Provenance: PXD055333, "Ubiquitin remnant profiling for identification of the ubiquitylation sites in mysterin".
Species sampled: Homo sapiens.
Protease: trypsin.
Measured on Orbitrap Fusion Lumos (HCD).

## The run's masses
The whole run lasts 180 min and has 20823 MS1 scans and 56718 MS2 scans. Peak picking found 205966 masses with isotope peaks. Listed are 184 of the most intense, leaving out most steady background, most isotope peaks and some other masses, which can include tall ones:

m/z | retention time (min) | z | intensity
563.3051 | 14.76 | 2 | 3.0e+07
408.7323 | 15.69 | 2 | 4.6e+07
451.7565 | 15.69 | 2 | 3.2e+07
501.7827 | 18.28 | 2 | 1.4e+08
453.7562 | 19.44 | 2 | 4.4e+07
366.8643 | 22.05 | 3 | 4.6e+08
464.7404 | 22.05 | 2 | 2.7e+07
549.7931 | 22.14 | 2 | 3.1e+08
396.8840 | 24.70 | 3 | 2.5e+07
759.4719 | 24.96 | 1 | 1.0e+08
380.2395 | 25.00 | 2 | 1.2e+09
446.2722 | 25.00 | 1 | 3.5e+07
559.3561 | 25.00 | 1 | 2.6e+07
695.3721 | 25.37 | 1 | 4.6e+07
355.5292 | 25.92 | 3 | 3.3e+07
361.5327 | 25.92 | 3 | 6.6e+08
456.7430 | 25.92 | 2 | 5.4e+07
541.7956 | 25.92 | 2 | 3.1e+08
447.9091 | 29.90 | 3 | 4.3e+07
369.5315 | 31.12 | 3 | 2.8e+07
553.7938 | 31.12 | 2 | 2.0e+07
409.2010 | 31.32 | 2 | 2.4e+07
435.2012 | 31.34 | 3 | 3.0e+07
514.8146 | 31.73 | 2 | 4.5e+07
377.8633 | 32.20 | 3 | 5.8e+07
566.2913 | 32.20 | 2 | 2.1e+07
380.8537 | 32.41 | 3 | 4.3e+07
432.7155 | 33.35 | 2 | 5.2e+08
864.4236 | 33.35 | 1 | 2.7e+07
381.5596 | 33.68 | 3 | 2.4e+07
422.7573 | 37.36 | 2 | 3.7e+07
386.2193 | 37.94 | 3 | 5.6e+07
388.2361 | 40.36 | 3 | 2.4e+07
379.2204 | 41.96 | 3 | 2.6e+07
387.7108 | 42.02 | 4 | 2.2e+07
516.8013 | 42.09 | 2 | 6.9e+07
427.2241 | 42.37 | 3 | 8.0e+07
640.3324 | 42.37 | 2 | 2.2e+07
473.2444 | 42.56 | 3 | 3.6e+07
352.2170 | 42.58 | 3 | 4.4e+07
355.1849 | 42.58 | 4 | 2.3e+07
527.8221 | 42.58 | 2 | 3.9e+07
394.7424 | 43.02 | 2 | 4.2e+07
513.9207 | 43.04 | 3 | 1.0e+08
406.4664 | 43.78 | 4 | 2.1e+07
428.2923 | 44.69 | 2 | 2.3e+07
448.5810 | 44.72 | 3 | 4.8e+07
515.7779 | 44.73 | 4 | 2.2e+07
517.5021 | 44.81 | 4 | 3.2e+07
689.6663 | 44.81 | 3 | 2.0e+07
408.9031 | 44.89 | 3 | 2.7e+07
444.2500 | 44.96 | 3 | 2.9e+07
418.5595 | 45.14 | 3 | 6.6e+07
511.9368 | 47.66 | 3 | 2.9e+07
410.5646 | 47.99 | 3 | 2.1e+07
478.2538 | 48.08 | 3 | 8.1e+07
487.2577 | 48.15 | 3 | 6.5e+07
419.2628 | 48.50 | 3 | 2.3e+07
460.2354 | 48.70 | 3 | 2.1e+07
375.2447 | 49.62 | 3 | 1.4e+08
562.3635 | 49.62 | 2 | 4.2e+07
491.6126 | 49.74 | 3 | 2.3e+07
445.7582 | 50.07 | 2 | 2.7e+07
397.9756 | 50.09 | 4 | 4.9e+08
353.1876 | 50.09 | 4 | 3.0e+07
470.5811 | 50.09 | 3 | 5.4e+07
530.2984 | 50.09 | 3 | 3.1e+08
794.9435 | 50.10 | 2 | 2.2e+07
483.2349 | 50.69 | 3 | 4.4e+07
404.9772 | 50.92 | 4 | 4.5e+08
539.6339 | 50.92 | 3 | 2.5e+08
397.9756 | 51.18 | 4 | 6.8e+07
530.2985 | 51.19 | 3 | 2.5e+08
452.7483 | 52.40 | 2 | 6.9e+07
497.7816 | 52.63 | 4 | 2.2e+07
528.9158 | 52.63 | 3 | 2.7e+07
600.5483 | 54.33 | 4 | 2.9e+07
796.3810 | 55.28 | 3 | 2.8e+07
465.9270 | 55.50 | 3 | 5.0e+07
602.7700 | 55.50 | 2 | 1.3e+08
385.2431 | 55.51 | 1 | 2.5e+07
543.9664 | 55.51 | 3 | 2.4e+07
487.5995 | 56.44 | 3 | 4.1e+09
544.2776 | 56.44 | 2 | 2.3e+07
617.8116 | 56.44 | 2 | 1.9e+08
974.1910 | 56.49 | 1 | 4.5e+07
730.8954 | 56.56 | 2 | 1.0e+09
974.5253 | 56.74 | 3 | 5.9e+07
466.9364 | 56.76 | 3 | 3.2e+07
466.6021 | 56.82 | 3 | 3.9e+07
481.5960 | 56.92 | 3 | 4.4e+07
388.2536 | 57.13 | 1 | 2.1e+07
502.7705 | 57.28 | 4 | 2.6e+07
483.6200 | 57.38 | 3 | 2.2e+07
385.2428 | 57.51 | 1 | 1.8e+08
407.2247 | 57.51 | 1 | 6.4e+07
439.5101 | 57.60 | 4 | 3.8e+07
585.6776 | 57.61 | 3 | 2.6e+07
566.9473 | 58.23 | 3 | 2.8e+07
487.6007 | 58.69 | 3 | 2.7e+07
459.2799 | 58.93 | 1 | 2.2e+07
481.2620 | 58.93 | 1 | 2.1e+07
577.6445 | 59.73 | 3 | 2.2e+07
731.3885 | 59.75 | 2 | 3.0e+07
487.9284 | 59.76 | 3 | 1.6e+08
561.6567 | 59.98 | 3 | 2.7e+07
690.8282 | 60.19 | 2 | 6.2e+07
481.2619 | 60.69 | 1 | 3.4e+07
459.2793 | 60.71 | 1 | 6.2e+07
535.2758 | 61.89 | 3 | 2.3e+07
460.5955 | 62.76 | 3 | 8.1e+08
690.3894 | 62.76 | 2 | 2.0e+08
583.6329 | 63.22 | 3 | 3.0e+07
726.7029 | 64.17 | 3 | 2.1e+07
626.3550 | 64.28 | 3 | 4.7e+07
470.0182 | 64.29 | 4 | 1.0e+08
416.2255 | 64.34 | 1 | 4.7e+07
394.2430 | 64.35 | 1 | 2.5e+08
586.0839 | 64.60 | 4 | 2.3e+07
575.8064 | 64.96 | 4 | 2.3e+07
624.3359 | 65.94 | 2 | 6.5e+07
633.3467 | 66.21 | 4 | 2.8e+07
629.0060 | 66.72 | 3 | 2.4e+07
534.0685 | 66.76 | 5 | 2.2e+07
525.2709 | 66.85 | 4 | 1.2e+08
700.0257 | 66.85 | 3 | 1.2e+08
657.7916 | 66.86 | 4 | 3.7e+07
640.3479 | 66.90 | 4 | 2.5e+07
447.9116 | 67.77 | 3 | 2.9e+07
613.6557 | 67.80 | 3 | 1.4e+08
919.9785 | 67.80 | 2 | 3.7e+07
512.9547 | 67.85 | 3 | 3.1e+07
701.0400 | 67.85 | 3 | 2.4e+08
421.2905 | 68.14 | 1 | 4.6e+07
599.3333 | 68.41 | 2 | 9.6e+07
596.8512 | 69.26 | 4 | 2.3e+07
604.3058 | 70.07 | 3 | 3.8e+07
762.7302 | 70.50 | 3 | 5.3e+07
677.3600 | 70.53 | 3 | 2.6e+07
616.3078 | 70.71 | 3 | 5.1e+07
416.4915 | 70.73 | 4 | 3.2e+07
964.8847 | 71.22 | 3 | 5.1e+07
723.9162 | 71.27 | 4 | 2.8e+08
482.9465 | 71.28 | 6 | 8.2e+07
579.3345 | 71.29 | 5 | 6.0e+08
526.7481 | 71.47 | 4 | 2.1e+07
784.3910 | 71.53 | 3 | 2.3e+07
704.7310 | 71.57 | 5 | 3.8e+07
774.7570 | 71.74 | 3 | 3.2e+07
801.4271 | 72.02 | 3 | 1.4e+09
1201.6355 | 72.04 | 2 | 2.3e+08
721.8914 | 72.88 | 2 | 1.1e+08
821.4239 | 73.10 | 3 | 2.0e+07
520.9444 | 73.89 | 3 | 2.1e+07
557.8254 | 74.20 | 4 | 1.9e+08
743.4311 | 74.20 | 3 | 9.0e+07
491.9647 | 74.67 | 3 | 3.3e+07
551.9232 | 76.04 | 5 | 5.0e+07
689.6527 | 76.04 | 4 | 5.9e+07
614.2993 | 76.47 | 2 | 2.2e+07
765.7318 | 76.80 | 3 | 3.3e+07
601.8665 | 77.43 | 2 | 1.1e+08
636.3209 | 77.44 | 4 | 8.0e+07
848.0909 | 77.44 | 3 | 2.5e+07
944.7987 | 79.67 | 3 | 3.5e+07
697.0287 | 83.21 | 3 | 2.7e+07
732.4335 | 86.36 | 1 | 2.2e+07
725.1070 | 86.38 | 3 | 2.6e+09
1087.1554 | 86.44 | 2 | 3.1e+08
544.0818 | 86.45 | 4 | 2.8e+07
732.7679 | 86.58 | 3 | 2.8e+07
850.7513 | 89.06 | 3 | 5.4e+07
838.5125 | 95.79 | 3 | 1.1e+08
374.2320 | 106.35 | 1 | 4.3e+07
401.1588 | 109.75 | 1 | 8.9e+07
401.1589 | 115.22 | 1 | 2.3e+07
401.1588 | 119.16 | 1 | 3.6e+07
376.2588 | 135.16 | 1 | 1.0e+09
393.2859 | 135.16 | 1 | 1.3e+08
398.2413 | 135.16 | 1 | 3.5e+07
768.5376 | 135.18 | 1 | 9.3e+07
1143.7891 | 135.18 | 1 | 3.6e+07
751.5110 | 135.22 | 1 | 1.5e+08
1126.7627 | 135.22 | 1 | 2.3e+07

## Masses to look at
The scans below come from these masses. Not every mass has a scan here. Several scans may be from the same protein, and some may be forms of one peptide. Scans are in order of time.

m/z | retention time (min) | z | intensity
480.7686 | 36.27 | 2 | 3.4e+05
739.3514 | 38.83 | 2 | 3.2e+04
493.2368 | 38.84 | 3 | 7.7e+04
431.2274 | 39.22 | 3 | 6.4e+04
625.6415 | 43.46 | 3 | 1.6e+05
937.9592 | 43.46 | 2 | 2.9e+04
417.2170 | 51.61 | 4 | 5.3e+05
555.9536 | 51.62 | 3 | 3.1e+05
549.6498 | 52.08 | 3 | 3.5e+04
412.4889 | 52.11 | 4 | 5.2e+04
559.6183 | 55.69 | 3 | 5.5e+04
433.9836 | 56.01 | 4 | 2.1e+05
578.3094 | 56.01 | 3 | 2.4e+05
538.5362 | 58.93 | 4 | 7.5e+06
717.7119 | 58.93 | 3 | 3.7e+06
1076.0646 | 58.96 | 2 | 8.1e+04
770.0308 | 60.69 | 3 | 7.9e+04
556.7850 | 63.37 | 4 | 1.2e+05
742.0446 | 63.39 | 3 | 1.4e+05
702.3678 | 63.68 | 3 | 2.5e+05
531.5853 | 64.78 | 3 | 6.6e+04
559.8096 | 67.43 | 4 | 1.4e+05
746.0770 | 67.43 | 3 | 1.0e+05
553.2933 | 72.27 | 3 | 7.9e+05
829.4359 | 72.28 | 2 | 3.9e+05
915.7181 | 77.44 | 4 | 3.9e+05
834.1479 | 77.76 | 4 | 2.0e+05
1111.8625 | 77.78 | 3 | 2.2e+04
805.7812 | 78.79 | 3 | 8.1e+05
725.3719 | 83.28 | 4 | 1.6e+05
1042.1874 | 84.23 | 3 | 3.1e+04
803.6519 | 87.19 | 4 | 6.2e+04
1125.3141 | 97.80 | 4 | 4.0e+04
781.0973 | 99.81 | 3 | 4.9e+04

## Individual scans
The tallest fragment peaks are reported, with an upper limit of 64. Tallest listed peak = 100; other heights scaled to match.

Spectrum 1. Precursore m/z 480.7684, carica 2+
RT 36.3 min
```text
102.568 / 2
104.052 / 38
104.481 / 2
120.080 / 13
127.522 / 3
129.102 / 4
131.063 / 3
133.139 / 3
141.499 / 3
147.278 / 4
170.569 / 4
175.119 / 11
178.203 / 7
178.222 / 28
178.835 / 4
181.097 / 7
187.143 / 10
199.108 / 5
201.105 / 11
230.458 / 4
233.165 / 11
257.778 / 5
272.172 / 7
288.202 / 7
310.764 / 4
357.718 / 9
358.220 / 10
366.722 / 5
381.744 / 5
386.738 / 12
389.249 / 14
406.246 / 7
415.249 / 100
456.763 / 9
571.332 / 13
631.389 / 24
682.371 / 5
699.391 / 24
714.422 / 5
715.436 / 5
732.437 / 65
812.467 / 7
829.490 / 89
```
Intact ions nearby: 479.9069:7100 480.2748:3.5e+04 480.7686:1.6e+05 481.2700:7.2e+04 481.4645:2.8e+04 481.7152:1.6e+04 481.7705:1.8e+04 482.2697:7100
Best hit: MPTK[GG]TLR [99%]
Protein: Small ribosomal subunit protein uS10 (RPS20, P60866)
Labelled peaks: 104.052 M immonium, 175.119 y1, 181.097 internal PT-H2O, 199.108 internal PT, 201.105 a2, 288.202 y2, 357.718 y5-H2O++, 366.722 y5++, 389.249 y3, 406.246 y6-H2O++, 415.249 y6++, 631.389 y4, 714.422 y5-H2O, 732.437 y5, 812.467 y6-NH3, 829.490 y6

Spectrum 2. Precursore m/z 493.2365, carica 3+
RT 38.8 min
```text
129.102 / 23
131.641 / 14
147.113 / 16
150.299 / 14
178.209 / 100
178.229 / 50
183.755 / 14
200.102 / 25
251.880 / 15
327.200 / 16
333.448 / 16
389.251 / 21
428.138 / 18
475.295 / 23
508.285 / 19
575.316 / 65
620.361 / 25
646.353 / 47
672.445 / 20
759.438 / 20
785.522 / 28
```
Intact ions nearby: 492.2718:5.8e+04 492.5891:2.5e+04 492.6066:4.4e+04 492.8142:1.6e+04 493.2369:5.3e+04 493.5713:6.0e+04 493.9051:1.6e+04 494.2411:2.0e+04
Best hit: AAMDNSEIAGEK[GG]K [90%]
Protein: MICOS complex subunit MIC60 (IMMT, Q16891)
Labelled peaks: 129.102 y1-H2O, 147.113 y1, 389.251 y2, 575.316 y4, 646.353 y5, 759.438 y6

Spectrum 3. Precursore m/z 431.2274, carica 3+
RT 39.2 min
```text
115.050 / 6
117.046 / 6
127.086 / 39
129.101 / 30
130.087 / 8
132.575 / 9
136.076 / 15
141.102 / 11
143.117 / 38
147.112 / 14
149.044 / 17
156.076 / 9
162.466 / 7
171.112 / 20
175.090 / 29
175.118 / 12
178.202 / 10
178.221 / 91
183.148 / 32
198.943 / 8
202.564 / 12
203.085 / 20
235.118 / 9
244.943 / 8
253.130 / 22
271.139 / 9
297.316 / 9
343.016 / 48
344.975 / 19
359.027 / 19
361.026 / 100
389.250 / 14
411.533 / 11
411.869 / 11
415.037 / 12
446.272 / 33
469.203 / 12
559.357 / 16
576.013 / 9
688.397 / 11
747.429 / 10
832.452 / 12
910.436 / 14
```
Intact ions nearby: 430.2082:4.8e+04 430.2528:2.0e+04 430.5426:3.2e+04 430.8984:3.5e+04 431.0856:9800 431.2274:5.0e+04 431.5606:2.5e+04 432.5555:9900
Best hit: AMVASGSELGK[GG]K [99%]
Protein: Adenylate kinase 2, mitochondrial (AK2, P54819)
Labelled peaks: 129.101 y1-H2O, 130.087 y1-NH3, 147.112 y1, 175.090 a2, 203.085 b2, 389.250 y2, 446.272 y3, 559.357 y4, 688.397 y5, 832.452 y7

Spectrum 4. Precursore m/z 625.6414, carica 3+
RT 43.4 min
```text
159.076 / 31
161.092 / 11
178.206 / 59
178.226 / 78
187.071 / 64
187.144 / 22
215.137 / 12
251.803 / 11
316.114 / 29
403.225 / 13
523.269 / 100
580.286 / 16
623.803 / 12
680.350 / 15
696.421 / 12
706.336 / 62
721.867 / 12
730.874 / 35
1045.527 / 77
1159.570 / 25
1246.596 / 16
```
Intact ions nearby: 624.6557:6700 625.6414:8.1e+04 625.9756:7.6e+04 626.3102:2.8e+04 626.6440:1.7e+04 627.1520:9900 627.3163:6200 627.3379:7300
Best hit: GEEVTLSNPK[GG]GSQEGTK [99%]
Protein: E3 ubiquitin-protein ligase TRIP12 (TRIP12, Q14669)
Labelled peaks: 159.076 a2, 187.071 b2, 187.144 internal TL-CO, 215.137 internal TL, 316.114 b3, 523.269 y9++, 580.286 y10++, 623.803 y11++, 680.350 y12++, 706.336 y7, 721.867 y13-H2O++, 730.874 y13++, 1045.527 y9, 1159.570 y10, 1246.596 y11

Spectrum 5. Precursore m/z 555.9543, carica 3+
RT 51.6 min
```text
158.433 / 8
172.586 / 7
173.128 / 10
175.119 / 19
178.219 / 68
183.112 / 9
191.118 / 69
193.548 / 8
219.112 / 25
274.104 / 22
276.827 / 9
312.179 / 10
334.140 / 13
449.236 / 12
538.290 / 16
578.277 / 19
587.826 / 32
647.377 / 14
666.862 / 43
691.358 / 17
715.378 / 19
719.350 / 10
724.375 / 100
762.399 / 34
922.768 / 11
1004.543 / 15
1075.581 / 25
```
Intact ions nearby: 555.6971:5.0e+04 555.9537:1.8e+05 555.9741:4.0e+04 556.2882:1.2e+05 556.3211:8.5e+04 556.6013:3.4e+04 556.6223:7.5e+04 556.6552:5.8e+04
Best hit: AFDSAVAK[GG]ALEHHR [99%]
Protein: MICOS complex subunit MIC60 (IMMT, Q16891)
Labelled peaks: 175.119 y1, 191.118 a2, 219.112 b2, 274.104 internal DSA, 312.179 y2, 334.140 b3, 449.236 y3, 538.290 y8++, 578.277 y4, 587.826 y9++, 666.862 y11++, 691.358 y5, 715.378 y12-H2O++, 724.375 y12++, 762.399 y6, 1004.543 y7, 1075.581 y8

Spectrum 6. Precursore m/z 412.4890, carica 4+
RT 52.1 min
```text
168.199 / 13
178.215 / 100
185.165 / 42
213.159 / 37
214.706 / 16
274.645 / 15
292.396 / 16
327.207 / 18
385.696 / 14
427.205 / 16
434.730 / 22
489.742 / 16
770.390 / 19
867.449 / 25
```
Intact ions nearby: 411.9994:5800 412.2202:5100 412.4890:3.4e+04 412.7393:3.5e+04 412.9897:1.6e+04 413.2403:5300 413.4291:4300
Best hit: LVIVNLQPTK[GG]HDR [90%]
Protein: NAD-dependent protein deacylase sirtuin-6 (SIRT6, Q8N6T7)
Labelled peaks: 185.165 a2, 213.159 b2, 385.696 y5++, 427.205 y3, 489.742 y7-NH3++, 770.390 y5, 867.449 y6

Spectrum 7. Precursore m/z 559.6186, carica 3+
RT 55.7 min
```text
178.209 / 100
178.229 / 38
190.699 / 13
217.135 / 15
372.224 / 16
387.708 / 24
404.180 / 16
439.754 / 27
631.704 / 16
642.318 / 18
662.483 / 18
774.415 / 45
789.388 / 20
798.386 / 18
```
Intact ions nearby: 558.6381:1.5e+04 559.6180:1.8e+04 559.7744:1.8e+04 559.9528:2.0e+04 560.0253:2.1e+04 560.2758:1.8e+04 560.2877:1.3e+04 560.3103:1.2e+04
Best hit: K[GG]VEGNFNPFASPQK [90%]
Protein: Protein ILRUN (ILRUN, Q9H6K1)
Labelled peaks: 372.224 y3, 387.708 y7++, 642.318 b5, 774.415 y7, 789.388 b6

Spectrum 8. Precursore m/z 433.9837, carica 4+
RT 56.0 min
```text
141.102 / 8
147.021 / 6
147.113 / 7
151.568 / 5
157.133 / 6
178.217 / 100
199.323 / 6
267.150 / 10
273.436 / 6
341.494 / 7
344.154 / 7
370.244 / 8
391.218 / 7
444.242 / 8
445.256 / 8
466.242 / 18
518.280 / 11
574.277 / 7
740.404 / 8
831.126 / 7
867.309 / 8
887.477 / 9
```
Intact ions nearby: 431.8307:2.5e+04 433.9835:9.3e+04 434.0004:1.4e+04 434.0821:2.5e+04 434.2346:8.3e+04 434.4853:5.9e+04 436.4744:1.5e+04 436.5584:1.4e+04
Best hit: GSQALK[GG]FFNTHQLK [90%]
Protein: E3 ubiquitin-protein ligase TRIP12 (TRIP12, Q14669)
Labelled peaks: 147.113 y1, 344.154 b4, 370.244 y3-H2O, 444.242 y7++, 740.404 y6, 887.477 y7

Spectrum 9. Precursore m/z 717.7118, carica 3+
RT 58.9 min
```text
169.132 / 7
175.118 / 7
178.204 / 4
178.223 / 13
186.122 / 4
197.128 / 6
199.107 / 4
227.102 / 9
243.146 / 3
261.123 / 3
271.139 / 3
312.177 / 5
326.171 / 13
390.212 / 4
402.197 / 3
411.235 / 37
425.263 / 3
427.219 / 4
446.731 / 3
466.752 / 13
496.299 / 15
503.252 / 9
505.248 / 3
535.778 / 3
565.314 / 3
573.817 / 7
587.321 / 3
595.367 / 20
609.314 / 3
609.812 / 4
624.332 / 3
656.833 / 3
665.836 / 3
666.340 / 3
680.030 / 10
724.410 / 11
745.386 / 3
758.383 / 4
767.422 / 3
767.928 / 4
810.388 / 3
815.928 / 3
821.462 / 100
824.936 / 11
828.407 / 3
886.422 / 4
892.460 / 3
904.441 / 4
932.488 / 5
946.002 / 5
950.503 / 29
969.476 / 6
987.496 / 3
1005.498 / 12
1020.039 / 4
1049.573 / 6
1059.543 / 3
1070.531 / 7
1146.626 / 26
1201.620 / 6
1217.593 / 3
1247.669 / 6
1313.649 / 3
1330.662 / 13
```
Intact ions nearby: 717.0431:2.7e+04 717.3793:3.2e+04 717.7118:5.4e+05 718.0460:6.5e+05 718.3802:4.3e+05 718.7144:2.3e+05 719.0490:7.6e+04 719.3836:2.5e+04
Best hit: [Acetyl]-AFK[GG]DTGKTPVEPEVAIHR [98%]
Protein: Small ribosomal subunit protein uS10 (RPS20, P60866)
Labelled peaks: 169.132 internal PV-CO, 175.118 y1, 186.122 internal GK, 197.128 internal PV, 199.107 internal TP, 227.102 internal EP, 261.123 b2, 312.177 y2, 326.171 internal PVE, 390.212 internal FK[GG], 402.197 internal DTGK, 411.235 y7++, 425.263 y3, 427.219 internal TPVE, 466.752 y8-H2O++, 496.299 y4, 573.817 y10++, 595.367 y5, 656.833 b11-H2O++, 665.836 b11++, 666.340 b11++ isotope, 680.030 y17+++, 724.410 y6, 767.422 y14++, 767.928 y14++ isotope, 815.928 y15-H2O++, 821.462 y7, 824.936 y15++, 932.488 y8-H2O, 946.002 y16++, 950.503 y8, 987.496 b8-H2O, 1005.498 b8, 1049.573 y9, 1146.626 y10, 1201.620 b10, 1247.669 y11, 1330.662 b11

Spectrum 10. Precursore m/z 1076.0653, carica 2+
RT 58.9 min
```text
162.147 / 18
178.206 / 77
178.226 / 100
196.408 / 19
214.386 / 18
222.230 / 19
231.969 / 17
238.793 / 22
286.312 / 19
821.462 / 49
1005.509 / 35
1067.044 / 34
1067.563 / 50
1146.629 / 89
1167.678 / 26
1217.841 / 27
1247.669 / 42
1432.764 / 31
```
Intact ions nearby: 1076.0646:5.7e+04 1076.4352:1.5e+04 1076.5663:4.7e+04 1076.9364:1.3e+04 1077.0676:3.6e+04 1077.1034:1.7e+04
Best hit: [Acetyl]-AFK[GG]DTGKTPVEPEVAIHR [30%] or [Acetyl]-AFKDTGK[GG]TPVEPEVAIHR [30%] or other [40%]
The site of the modification is ambiguous.
Protein: Small ribosomal subunit protein uS10 (RPS20, P60866), if the peptide is right
Labelled peaks (first sequence): 821.462 y7, 1005.509 b8, 1067.044 precursor-H2O++, 1067.563 precursor-NH3++, 1146.629 y10, 1247.669 y11, 1432.764 y13

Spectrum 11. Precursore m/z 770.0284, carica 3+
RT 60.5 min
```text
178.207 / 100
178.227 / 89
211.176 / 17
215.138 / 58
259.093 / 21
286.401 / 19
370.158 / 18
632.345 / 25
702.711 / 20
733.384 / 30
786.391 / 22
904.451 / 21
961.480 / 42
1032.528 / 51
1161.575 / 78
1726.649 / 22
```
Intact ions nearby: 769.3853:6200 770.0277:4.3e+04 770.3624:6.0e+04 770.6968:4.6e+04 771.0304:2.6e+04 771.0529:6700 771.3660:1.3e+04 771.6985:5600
Best hit: EIEEESETTVEADLTDK[GG]QK [85%] or other [15%]
Protein: Metastasis-associated protein MTA3 (MTA3, Q9BTC8)
Labelled peaks: 215.138 a2, 259.093 internal EE, 632.345 y4, 733.384 y5, 961.480 y7, 1032.528 y8, 1161.575 y9

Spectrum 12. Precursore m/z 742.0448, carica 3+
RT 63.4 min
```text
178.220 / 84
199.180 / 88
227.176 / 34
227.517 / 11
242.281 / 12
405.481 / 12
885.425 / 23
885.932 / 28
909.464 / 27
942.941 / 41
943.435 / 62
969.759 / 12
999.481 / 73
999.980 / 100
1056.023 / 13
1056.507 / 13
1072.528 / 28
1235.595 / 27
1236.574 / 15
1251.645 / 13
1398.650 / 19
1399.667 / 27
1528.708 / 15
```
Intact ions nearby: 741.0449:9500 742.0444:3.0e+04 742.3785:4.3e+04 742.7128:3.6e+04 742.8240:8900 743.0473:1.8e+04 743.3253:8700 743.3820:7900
Best hit: IIIDK[GG]EYYYTKEEQFK [99%]
Protein: COP9 signalosome complex subunit 6 (COPS6, Q7L5N1)
Labelled peaks: 199.180 a2, 227.176 b2, 885.425 y12++, 885.932 y12++ isotope, 909.464 y7, 942.941 y13++, 943.435 y13++ isotope, 999.481 y14++, 999.980 y14++ isotope, 1056.023 y15++, 1072.528 y8, 1235.595 y9, 1398.650 y10, 1399.667 b10-NH3

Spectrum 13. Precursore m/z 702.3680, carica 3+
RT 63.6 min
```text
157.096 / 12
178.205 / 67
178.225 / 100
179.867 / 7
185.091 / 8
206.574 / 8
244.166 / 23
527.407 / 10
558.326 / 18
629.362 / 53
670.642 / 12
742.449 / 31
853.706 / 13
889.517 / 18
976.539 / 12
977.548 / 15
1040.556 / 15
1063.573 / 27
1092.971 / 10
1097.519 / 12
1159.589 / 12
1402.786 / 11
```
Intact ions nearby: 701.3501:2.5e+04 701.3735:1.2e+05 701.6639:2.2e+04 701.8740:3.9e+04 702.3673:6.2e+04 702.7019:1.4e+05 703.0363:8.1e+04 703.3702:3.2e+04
Best hit: SPTTTQSPK[GG]SSFLASLNPK [99%]
Protein: E3 ubiquitin-protein ligase TRIP12 (TRIP12, Q14669)
Labelled peaks: 157.096 a2, 185.091 b2, 244.166 y2, 558.326 y5, 629.362 y6, 742.449 y7, 889.517 y8, 976.539 y9, 1063.573 y10, 1402.786 y12

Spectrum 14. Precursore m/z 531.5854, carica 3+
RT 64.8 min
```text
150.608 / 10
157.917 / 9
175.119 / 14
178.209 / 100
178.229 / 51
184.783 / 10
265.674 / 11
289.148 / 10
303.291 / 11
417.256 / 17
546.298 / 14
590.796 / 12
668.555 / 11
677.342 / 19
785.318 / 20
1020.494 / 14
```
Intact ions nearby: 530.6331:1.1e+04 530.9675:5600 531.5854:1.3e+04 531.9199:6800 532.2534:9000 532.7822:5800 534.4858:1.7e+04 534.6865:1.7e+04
Best hit: QAEMLDDLMEK[GG]R [90%]
Protein: Adenylate kinase 2, mitochondrial (AK2, P54819)
Labelled peaks: 175.119 y1, 417.256 y2, 546.298 y3, 677.342 y4, 785.318 b7-H2O

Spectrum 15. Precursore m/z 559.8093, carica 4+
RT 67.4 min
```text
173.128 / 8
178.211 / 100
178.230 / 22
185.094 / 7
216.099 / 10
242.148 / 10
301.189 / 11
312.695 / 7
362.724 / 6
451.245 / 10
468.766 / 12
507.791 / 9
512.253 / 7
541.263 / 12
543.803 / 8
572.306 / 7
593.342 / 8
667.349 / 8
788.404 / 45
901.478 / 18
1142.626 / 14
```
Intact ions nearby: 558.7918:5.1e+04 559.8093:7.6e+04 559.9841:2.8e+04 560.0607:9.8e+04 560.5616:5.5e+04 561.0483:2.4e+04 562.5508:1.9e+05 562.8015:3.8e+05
Best hit: SQEGRPVQVIGALIGK[GG]QEGR [90%]
Protein: COP9 signalosome complex subunit 6 (COPS6, Q7L5N1)
Labelled peaks: 216.099 b2, 242.148 internal IGA, 451.245 y7++, 507.791 y8++, 788.404 y6, 901.478 y7, 1142.626 y10

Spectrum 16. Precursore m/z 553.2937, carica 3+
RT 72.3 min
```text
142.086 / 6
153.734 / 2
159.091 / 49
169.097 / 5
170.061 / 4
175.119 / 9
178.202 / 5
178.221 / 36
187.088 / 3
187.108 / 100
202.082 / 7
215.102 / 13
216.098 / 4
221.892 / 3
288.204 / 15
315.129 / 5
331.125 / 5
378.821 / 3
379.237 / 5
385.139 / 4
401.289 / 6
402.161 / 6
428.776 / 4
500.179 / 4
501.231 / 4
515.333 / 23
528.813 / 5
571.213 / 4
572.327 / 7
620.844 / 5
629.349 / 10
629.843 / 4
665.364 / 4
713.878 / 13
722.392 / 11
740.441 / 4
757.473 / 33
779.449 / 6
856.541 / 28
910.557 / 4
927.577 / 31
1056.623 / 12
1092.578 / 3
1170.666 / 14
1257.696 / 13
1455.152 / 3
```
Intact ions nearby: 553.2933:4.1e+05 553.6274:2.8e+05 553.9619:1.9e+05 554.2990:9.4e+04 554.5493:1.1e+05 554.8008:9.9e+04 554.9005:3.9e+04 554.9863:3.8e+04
Best hit: DVWSNEAVK[GG]NIIR [99%]
Protein: UBX domain-containing protein 7 (UBXN7, O94888)
Labelled peaks: 159.091 W immonium, 175.119 y1, 187.108 a2, 202.082 internal SN, 215.102 b2, 288.204 y2, 315.129 internal NEA, 331.125 internal SNE, 379.237 y5++, 401.289 y3, 402.161 internal SNEA, 428.776 y6++, 515.333 y4, 528.813 y8++, 620.844 y10-NH3++, 629.349 y10++, 713.878 y11-NH3++, 722.392 y11++, 740.441 y5-NH3, 757.473 y5, 856.541 y6, 910.557 y7-NH3, 927.577 y7, 1056.623 y8, 1170.666 y9, 1257.696 y10

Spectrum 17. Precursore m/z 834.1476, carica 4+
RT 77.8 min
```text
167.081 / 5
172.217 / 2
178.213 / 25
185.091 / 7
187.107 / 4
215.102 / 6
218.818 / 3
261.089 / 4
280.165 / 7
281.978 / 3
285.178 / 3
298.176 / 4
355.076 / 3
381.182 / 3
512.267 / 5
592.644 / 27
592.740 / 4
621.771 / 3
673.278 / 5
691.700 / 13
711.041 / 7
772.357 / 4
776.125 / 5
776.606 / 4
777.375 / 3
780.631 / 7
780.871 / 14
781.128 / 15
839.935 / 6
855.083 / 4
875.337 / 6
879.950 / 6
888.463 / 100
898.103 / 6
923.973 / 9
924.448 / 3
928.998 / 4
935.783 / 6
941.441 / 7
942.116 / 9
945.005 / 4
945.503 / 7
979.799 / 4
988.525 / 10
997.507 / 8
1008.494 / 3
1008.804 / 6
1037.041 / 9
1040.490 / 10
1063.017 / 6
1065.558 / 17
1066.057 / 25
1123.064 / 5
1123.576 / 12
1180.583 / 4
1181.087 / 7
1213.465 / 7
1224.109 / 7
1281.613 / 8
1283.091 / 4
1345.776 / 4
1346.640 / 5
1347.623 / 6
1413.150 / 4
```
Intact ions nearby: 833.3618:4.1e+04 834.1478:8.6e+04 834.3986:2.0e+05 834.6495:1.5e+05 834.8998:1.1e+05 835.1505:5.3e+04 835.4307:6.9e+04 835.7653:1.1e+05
Best hit: VDPSLMEDSDDGPSLPTK[GG]QNEEFRPFIR [90%]
Protein: Protein RER1 (RER1, O15258)
Labelled peaks: 167.081 internal PS-H2O, 185.091 internal PS, 187.107 a2, 215.102 b2, 261.089 internal ME, 280.165 internal PSL-H2O, 298.176 internal PSL, 381.182 b4-H2O, 512.267 b5, 592.644 y13+++, 691.700 y16+++, 772.357 b7, 839.935 y12++, 879.950 y13-NH3++, 888.463 y13++, 941.441 y23+++, 945.005 y14++, 945.503 y14++ isotope, 988.525 y15++, 1037.041 y16++, 1040.490 y26+++, 1065.558 y17++, 1066.057 y17++ isotope, 1123.064 y18++, 1123.576 y18++ isotope, 1180.583 y19++, 1181.087 y19++ isotope, 1224.109 y20++, 1281.613 y21++

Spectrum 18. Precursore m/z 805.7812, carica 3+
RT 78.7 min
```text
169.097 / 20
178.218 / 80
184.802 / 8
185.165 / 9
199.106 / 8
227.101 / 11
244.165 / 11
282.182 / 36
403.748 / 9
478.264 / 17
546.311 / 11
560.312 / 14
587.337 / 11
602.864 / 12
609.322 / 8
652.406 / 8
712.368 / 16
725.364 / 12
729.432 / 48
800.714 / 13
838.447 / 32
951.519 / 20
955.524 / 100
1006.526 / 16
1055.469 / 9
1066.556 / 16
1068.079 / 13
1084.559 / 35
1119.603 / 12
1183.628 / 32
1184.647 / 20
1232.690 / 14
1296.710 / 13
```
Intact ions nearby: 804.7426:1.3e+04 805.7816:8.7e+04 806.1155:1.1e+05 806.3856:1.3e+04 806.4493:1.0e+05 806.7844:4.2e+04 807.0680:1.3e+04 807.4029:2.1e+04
Best hit: APIPQK[GG]QEILVEPEPLFGAPK [90%]
Protein: UBX domain-containing protein 7 (UBXN7, O94888)
Labelled peaks: 169.097 b2, 199.106 internal EP-CO, 227.101 internal EP, 244.165 y2, 282.182 b3, 478.264 y9++, 560.312 b9++, 729.432 y7, 955.524 y9, 1006.526 b8, 1066.556 y10-H2O, 1084.559 y10, 1119.603 b9, 1183.628 y11, 1232.690 b10, 1296.710 y12

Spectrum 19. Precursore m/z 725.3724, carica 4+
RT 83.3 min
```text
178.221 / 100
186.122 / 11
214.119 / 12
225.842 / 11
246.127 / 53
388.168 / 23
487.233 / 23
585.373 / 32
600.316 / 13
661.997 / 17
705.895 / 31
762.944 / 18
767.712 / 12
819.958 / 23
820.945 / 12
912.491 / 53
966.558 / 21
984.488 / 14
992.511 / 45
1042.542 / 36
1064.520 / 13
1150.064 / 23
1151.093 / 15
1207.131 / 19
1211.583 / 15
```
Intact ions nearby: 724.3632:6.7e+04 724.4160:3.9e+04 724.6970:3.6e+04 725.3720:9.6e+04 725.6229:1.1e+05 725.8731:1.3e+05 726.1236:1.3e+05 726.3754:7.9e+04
Best hit: no peptide assigned

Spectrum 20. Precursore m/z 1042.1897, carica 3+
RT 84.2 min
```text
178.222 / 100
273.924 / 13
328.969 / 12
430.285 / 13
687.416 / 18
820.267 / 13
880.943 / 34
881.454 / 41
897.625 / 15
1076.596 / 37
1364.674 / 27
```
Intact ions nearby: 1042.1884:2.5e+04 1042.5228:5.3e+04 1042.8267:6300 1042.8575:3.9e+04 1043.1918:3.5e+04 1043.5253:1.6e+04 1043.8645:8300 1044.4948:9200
Best hit: FYTK[GG]WNPEALPSNTGEVNFQSGIIAAR [60%] or other [40%]
Protein: Glycogen debranching enzyme (AGL, P35573), if the peptide is right
Labelled peaks: 430.285 y4, 687.416 y7, 880.943 y17++, 1076.596 y10, 1364.674 b10

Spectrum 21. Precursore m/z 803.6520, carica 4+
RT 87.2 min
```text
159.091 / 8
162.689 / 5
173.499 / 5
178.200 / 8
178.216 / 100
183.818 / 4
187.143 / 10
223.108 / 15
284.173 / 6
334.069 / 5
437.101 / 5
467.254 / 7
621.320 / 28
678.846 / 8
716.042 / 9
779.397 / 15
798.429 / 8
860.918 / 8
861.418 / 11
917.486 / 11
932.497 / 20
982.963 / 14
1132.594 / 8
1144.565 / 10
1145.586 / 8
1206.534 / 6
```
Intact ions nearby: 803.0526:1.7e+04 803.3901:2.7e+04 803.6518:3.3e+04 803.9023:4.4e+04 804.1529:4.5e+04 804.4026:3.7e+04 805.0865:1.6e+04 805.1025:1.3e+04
Best hit: QVFK[GG]ELEFLGWYTTGGPPDPSDIHVHK [60%] or other [40%]
Protein: COP9 signalosome complex subunit 6 (COPS6, Q7L5N1), if the peptide is right
Labelled peaks: 159.091 W immonium, 284.173 y2, 621.320 y11++, 779.397 y15++, 860.918 y16++, 861.418 y16++ isotope, 932.497 y8, 1144.565 y10

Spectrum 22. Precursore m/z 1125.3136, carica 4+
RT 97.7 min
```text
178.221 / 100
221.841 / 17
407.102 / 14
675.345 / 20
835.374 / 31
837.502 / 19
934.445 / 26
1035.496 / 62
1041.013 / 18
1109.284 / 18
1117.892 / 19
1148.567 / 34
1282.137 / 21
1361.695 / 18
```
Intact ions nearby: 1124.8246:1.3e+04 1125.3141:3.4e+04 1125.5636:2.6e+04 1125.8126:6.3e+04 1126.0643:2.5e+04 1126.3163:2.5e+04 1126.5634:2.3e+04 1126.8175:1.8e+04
Best hit: IMGESSLAPGTLPKPSVK[GG]FEQSDLEAFYNVITVC[Carbamidomethyl]GTNEVR [30%] or IMGESSLAPGTLPK[GG]PSVKFEQSDLEAFYNVITVC[Carbamidomethyl]GTNEVR [30%] or other [40%]
The site of the modification is ambiguous.
Protein: Uncharacterized protein C3orf38 (C3orf38, Q5JPI3), if the peptide is right
Labelled peaks (first sequence): 675.345 y6, 835.374 y7, 934.445 y8, 1035.496 y9, 1148.567 y10, 1361.695 y12

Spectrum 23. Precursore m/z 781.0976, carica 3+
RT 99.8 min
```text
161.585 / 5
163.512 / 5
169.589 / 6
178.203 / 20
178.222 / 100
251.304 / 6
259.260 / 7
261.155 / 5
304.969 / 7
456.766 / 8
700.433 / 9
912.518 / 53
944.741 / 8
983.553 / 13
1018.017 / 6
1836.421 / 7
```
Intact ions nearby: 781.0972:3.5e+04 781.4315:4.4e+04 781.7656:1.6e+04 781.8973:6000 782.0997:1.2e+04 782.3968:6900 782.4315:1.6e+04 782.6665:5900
Best hit: QK[GG]LLLELDQYAPDVAELIR [60%] or other [40%]
Protein: GPI-anchor transamidase component PIGU (PIGU, Q9H490), if the peptide is right
Labelled peaks: 456.766 y8++, 700.433 y6, 912.518 y8, 983.553 y9

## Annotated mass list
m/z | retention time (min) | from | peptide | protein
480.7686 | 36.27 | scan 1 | MPTK[GG]TLR | RPS20
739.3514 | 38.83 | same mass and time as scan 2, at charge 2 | AAMDNSEIAGEK[GG]K | IMMT
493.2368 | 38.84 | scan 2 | AAMDNSEIAGEK[GG]K | IMMT
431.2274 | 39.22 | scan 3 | AMVASGSELGK[GG]K | AK2
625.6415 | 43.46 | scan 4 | GEEVTLSNPK[GG]GSQEGTK | TRIP12
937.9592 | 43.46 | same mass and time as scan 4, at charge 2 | GEEVTLSNPK[GG]GSQEGTK | TRIP12
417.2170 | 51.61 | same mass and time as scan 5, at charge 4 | AFDSAVAK[GG]ALEHHR | IMMT
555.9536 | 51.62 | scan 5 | AFDSAVAK[GG]ALEHHR | IMMT
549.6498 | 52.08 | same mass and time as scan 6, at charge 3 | LVIVNLQPTK[GG]HDR | SIRT6
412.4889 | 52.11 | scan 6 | LVIVNLQPTK[GG]HDR | SIRT6
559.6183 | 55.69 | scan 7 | K[GG]VEGNFNPFASPQK | ILRUN
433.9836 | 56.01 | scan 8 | GSQALK[GG]FFNTHQLK | TRIP12
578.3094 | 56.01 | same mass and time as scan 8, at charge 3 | GSQALK[GG]FFNTHQLK | TRIP12
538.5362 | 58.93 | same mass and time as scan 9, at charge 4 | [Acetyl]-AFK[GG]DTGKTPVEPEVAIHR | RPS20
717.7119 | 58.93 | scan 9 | [Acetyl]-AFK[GG]DTGKTPVEPEVAIHR | RPS20
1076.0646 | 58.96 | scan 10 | [Acetyl]-AFK[GG]DTGKTPVEPEVAIHR (only a guess) | RPS20, if the peptide is right
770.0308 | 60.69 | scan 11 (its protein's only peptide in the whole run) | EIEEESETTVEADLTDK[GG]QK | MTA3 (rests on one peptide)
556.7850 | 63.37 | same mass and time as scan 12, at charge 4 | IIIDK[GG]EYYYTKEEQFK | COPS6
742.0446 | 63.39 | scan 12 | IIIDK[GG]EYYYTKEEQFK | COPS6
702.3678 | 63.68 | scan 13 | SPTTTQSPK[GG]SSFLASLNPK | TRIP12
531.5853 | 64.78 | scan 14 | QAEMLDDLMEK[GG]R | AK2
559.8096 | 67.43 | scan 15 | SQEGRPVQVIGALIGK[GG]QEGR | COPS6
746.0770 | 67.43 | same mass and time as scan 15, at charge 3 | SQEGRPVQVIGALIGK[GG]QEGR | COPS6
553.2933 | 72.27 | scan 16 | DVWSNEAVK[GG]NIIR | UBXN7
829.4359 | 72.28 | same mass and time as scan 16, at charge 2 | DVWSNEAVK[GG]NIIR | UBXN7
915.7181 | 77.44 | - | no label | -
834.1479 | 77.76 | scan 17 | VDPSLMEDSDDGPSLPTK[GG]QNEEFRPFIR | RER1
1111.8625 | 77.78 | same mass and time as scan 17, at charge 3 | VDPSLMEDSDDGPSLPTK[GG]QNEEFRPFIR | RER1
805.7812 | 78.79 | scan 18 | APIPQK[GG]QEILVEPEPLFGAPK | UBXN7
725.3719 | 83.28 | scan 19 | no label | -
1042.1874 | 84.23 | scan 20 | FYTK[GG]WNPEALPSNTGEVNFQSGIIAAR (uncertain) | AGL, if the peptide is right
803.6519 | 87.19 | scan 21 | QVFK[GG]ELEFLGWYTTGGPPDPSDIHVHK (uncertain) | COPS6, if the peptide is right
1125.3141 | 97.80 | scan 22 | IMGESSLAPGTLPKPSVK[GG]FEQSDLEAFYNVITVC[Carbamidomethyl]GTNEVR (only a guess) | C3orf38, if the peptide is right
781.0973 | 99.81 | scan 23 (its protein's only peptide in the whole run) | QK[GG]LLLELDQYAPDVAELIR (uncertain) | PIGU, if the peptide is right (rests on one peptide)

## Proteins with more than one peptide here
- Scans 1 and 9: 2 peptides of Small ribosomal subunit protein uS10 (RPS20, P60866). These scans cover residues 2-19 and 56-62 of its 119 residues. Scan 10 may belong here too.
- Scans 2 and 5: 2 peptides of MICOS complex subunit MIC60 (IMMT, Q16891). These scans cover residues 258-270 and 444-457 of its 758 residues.
- Scans 3 and 14: 2 peptides of Adenylate kinase 2, mitochondrial (AK2, P54819). These scans cover residues 52-63 and 107-118 of its 239 residues.
- Scans 4, 8 and 13: 3 peptides of E3 ubiquitin-protein ligase TRIP12 (TRIP12, Q14669). These scans cover residues 1030-1048, 1254-1267 and 1652-1668 of its 1992 residues.
- Scans 12 and 15: 2 peptides of COP9 signalosome complex subunit 6 (COPS6, Q7L5N1). These scans cover residues 60-79 and 98-113 of its 327 residues. Scan 21 may belong here too.
- Scans 16 and 18: 2 peptides of UBX domain-containing protein 7 (UBXN7, O94888). These scans cover residues 79-99 and 186-198 of its 489 residues.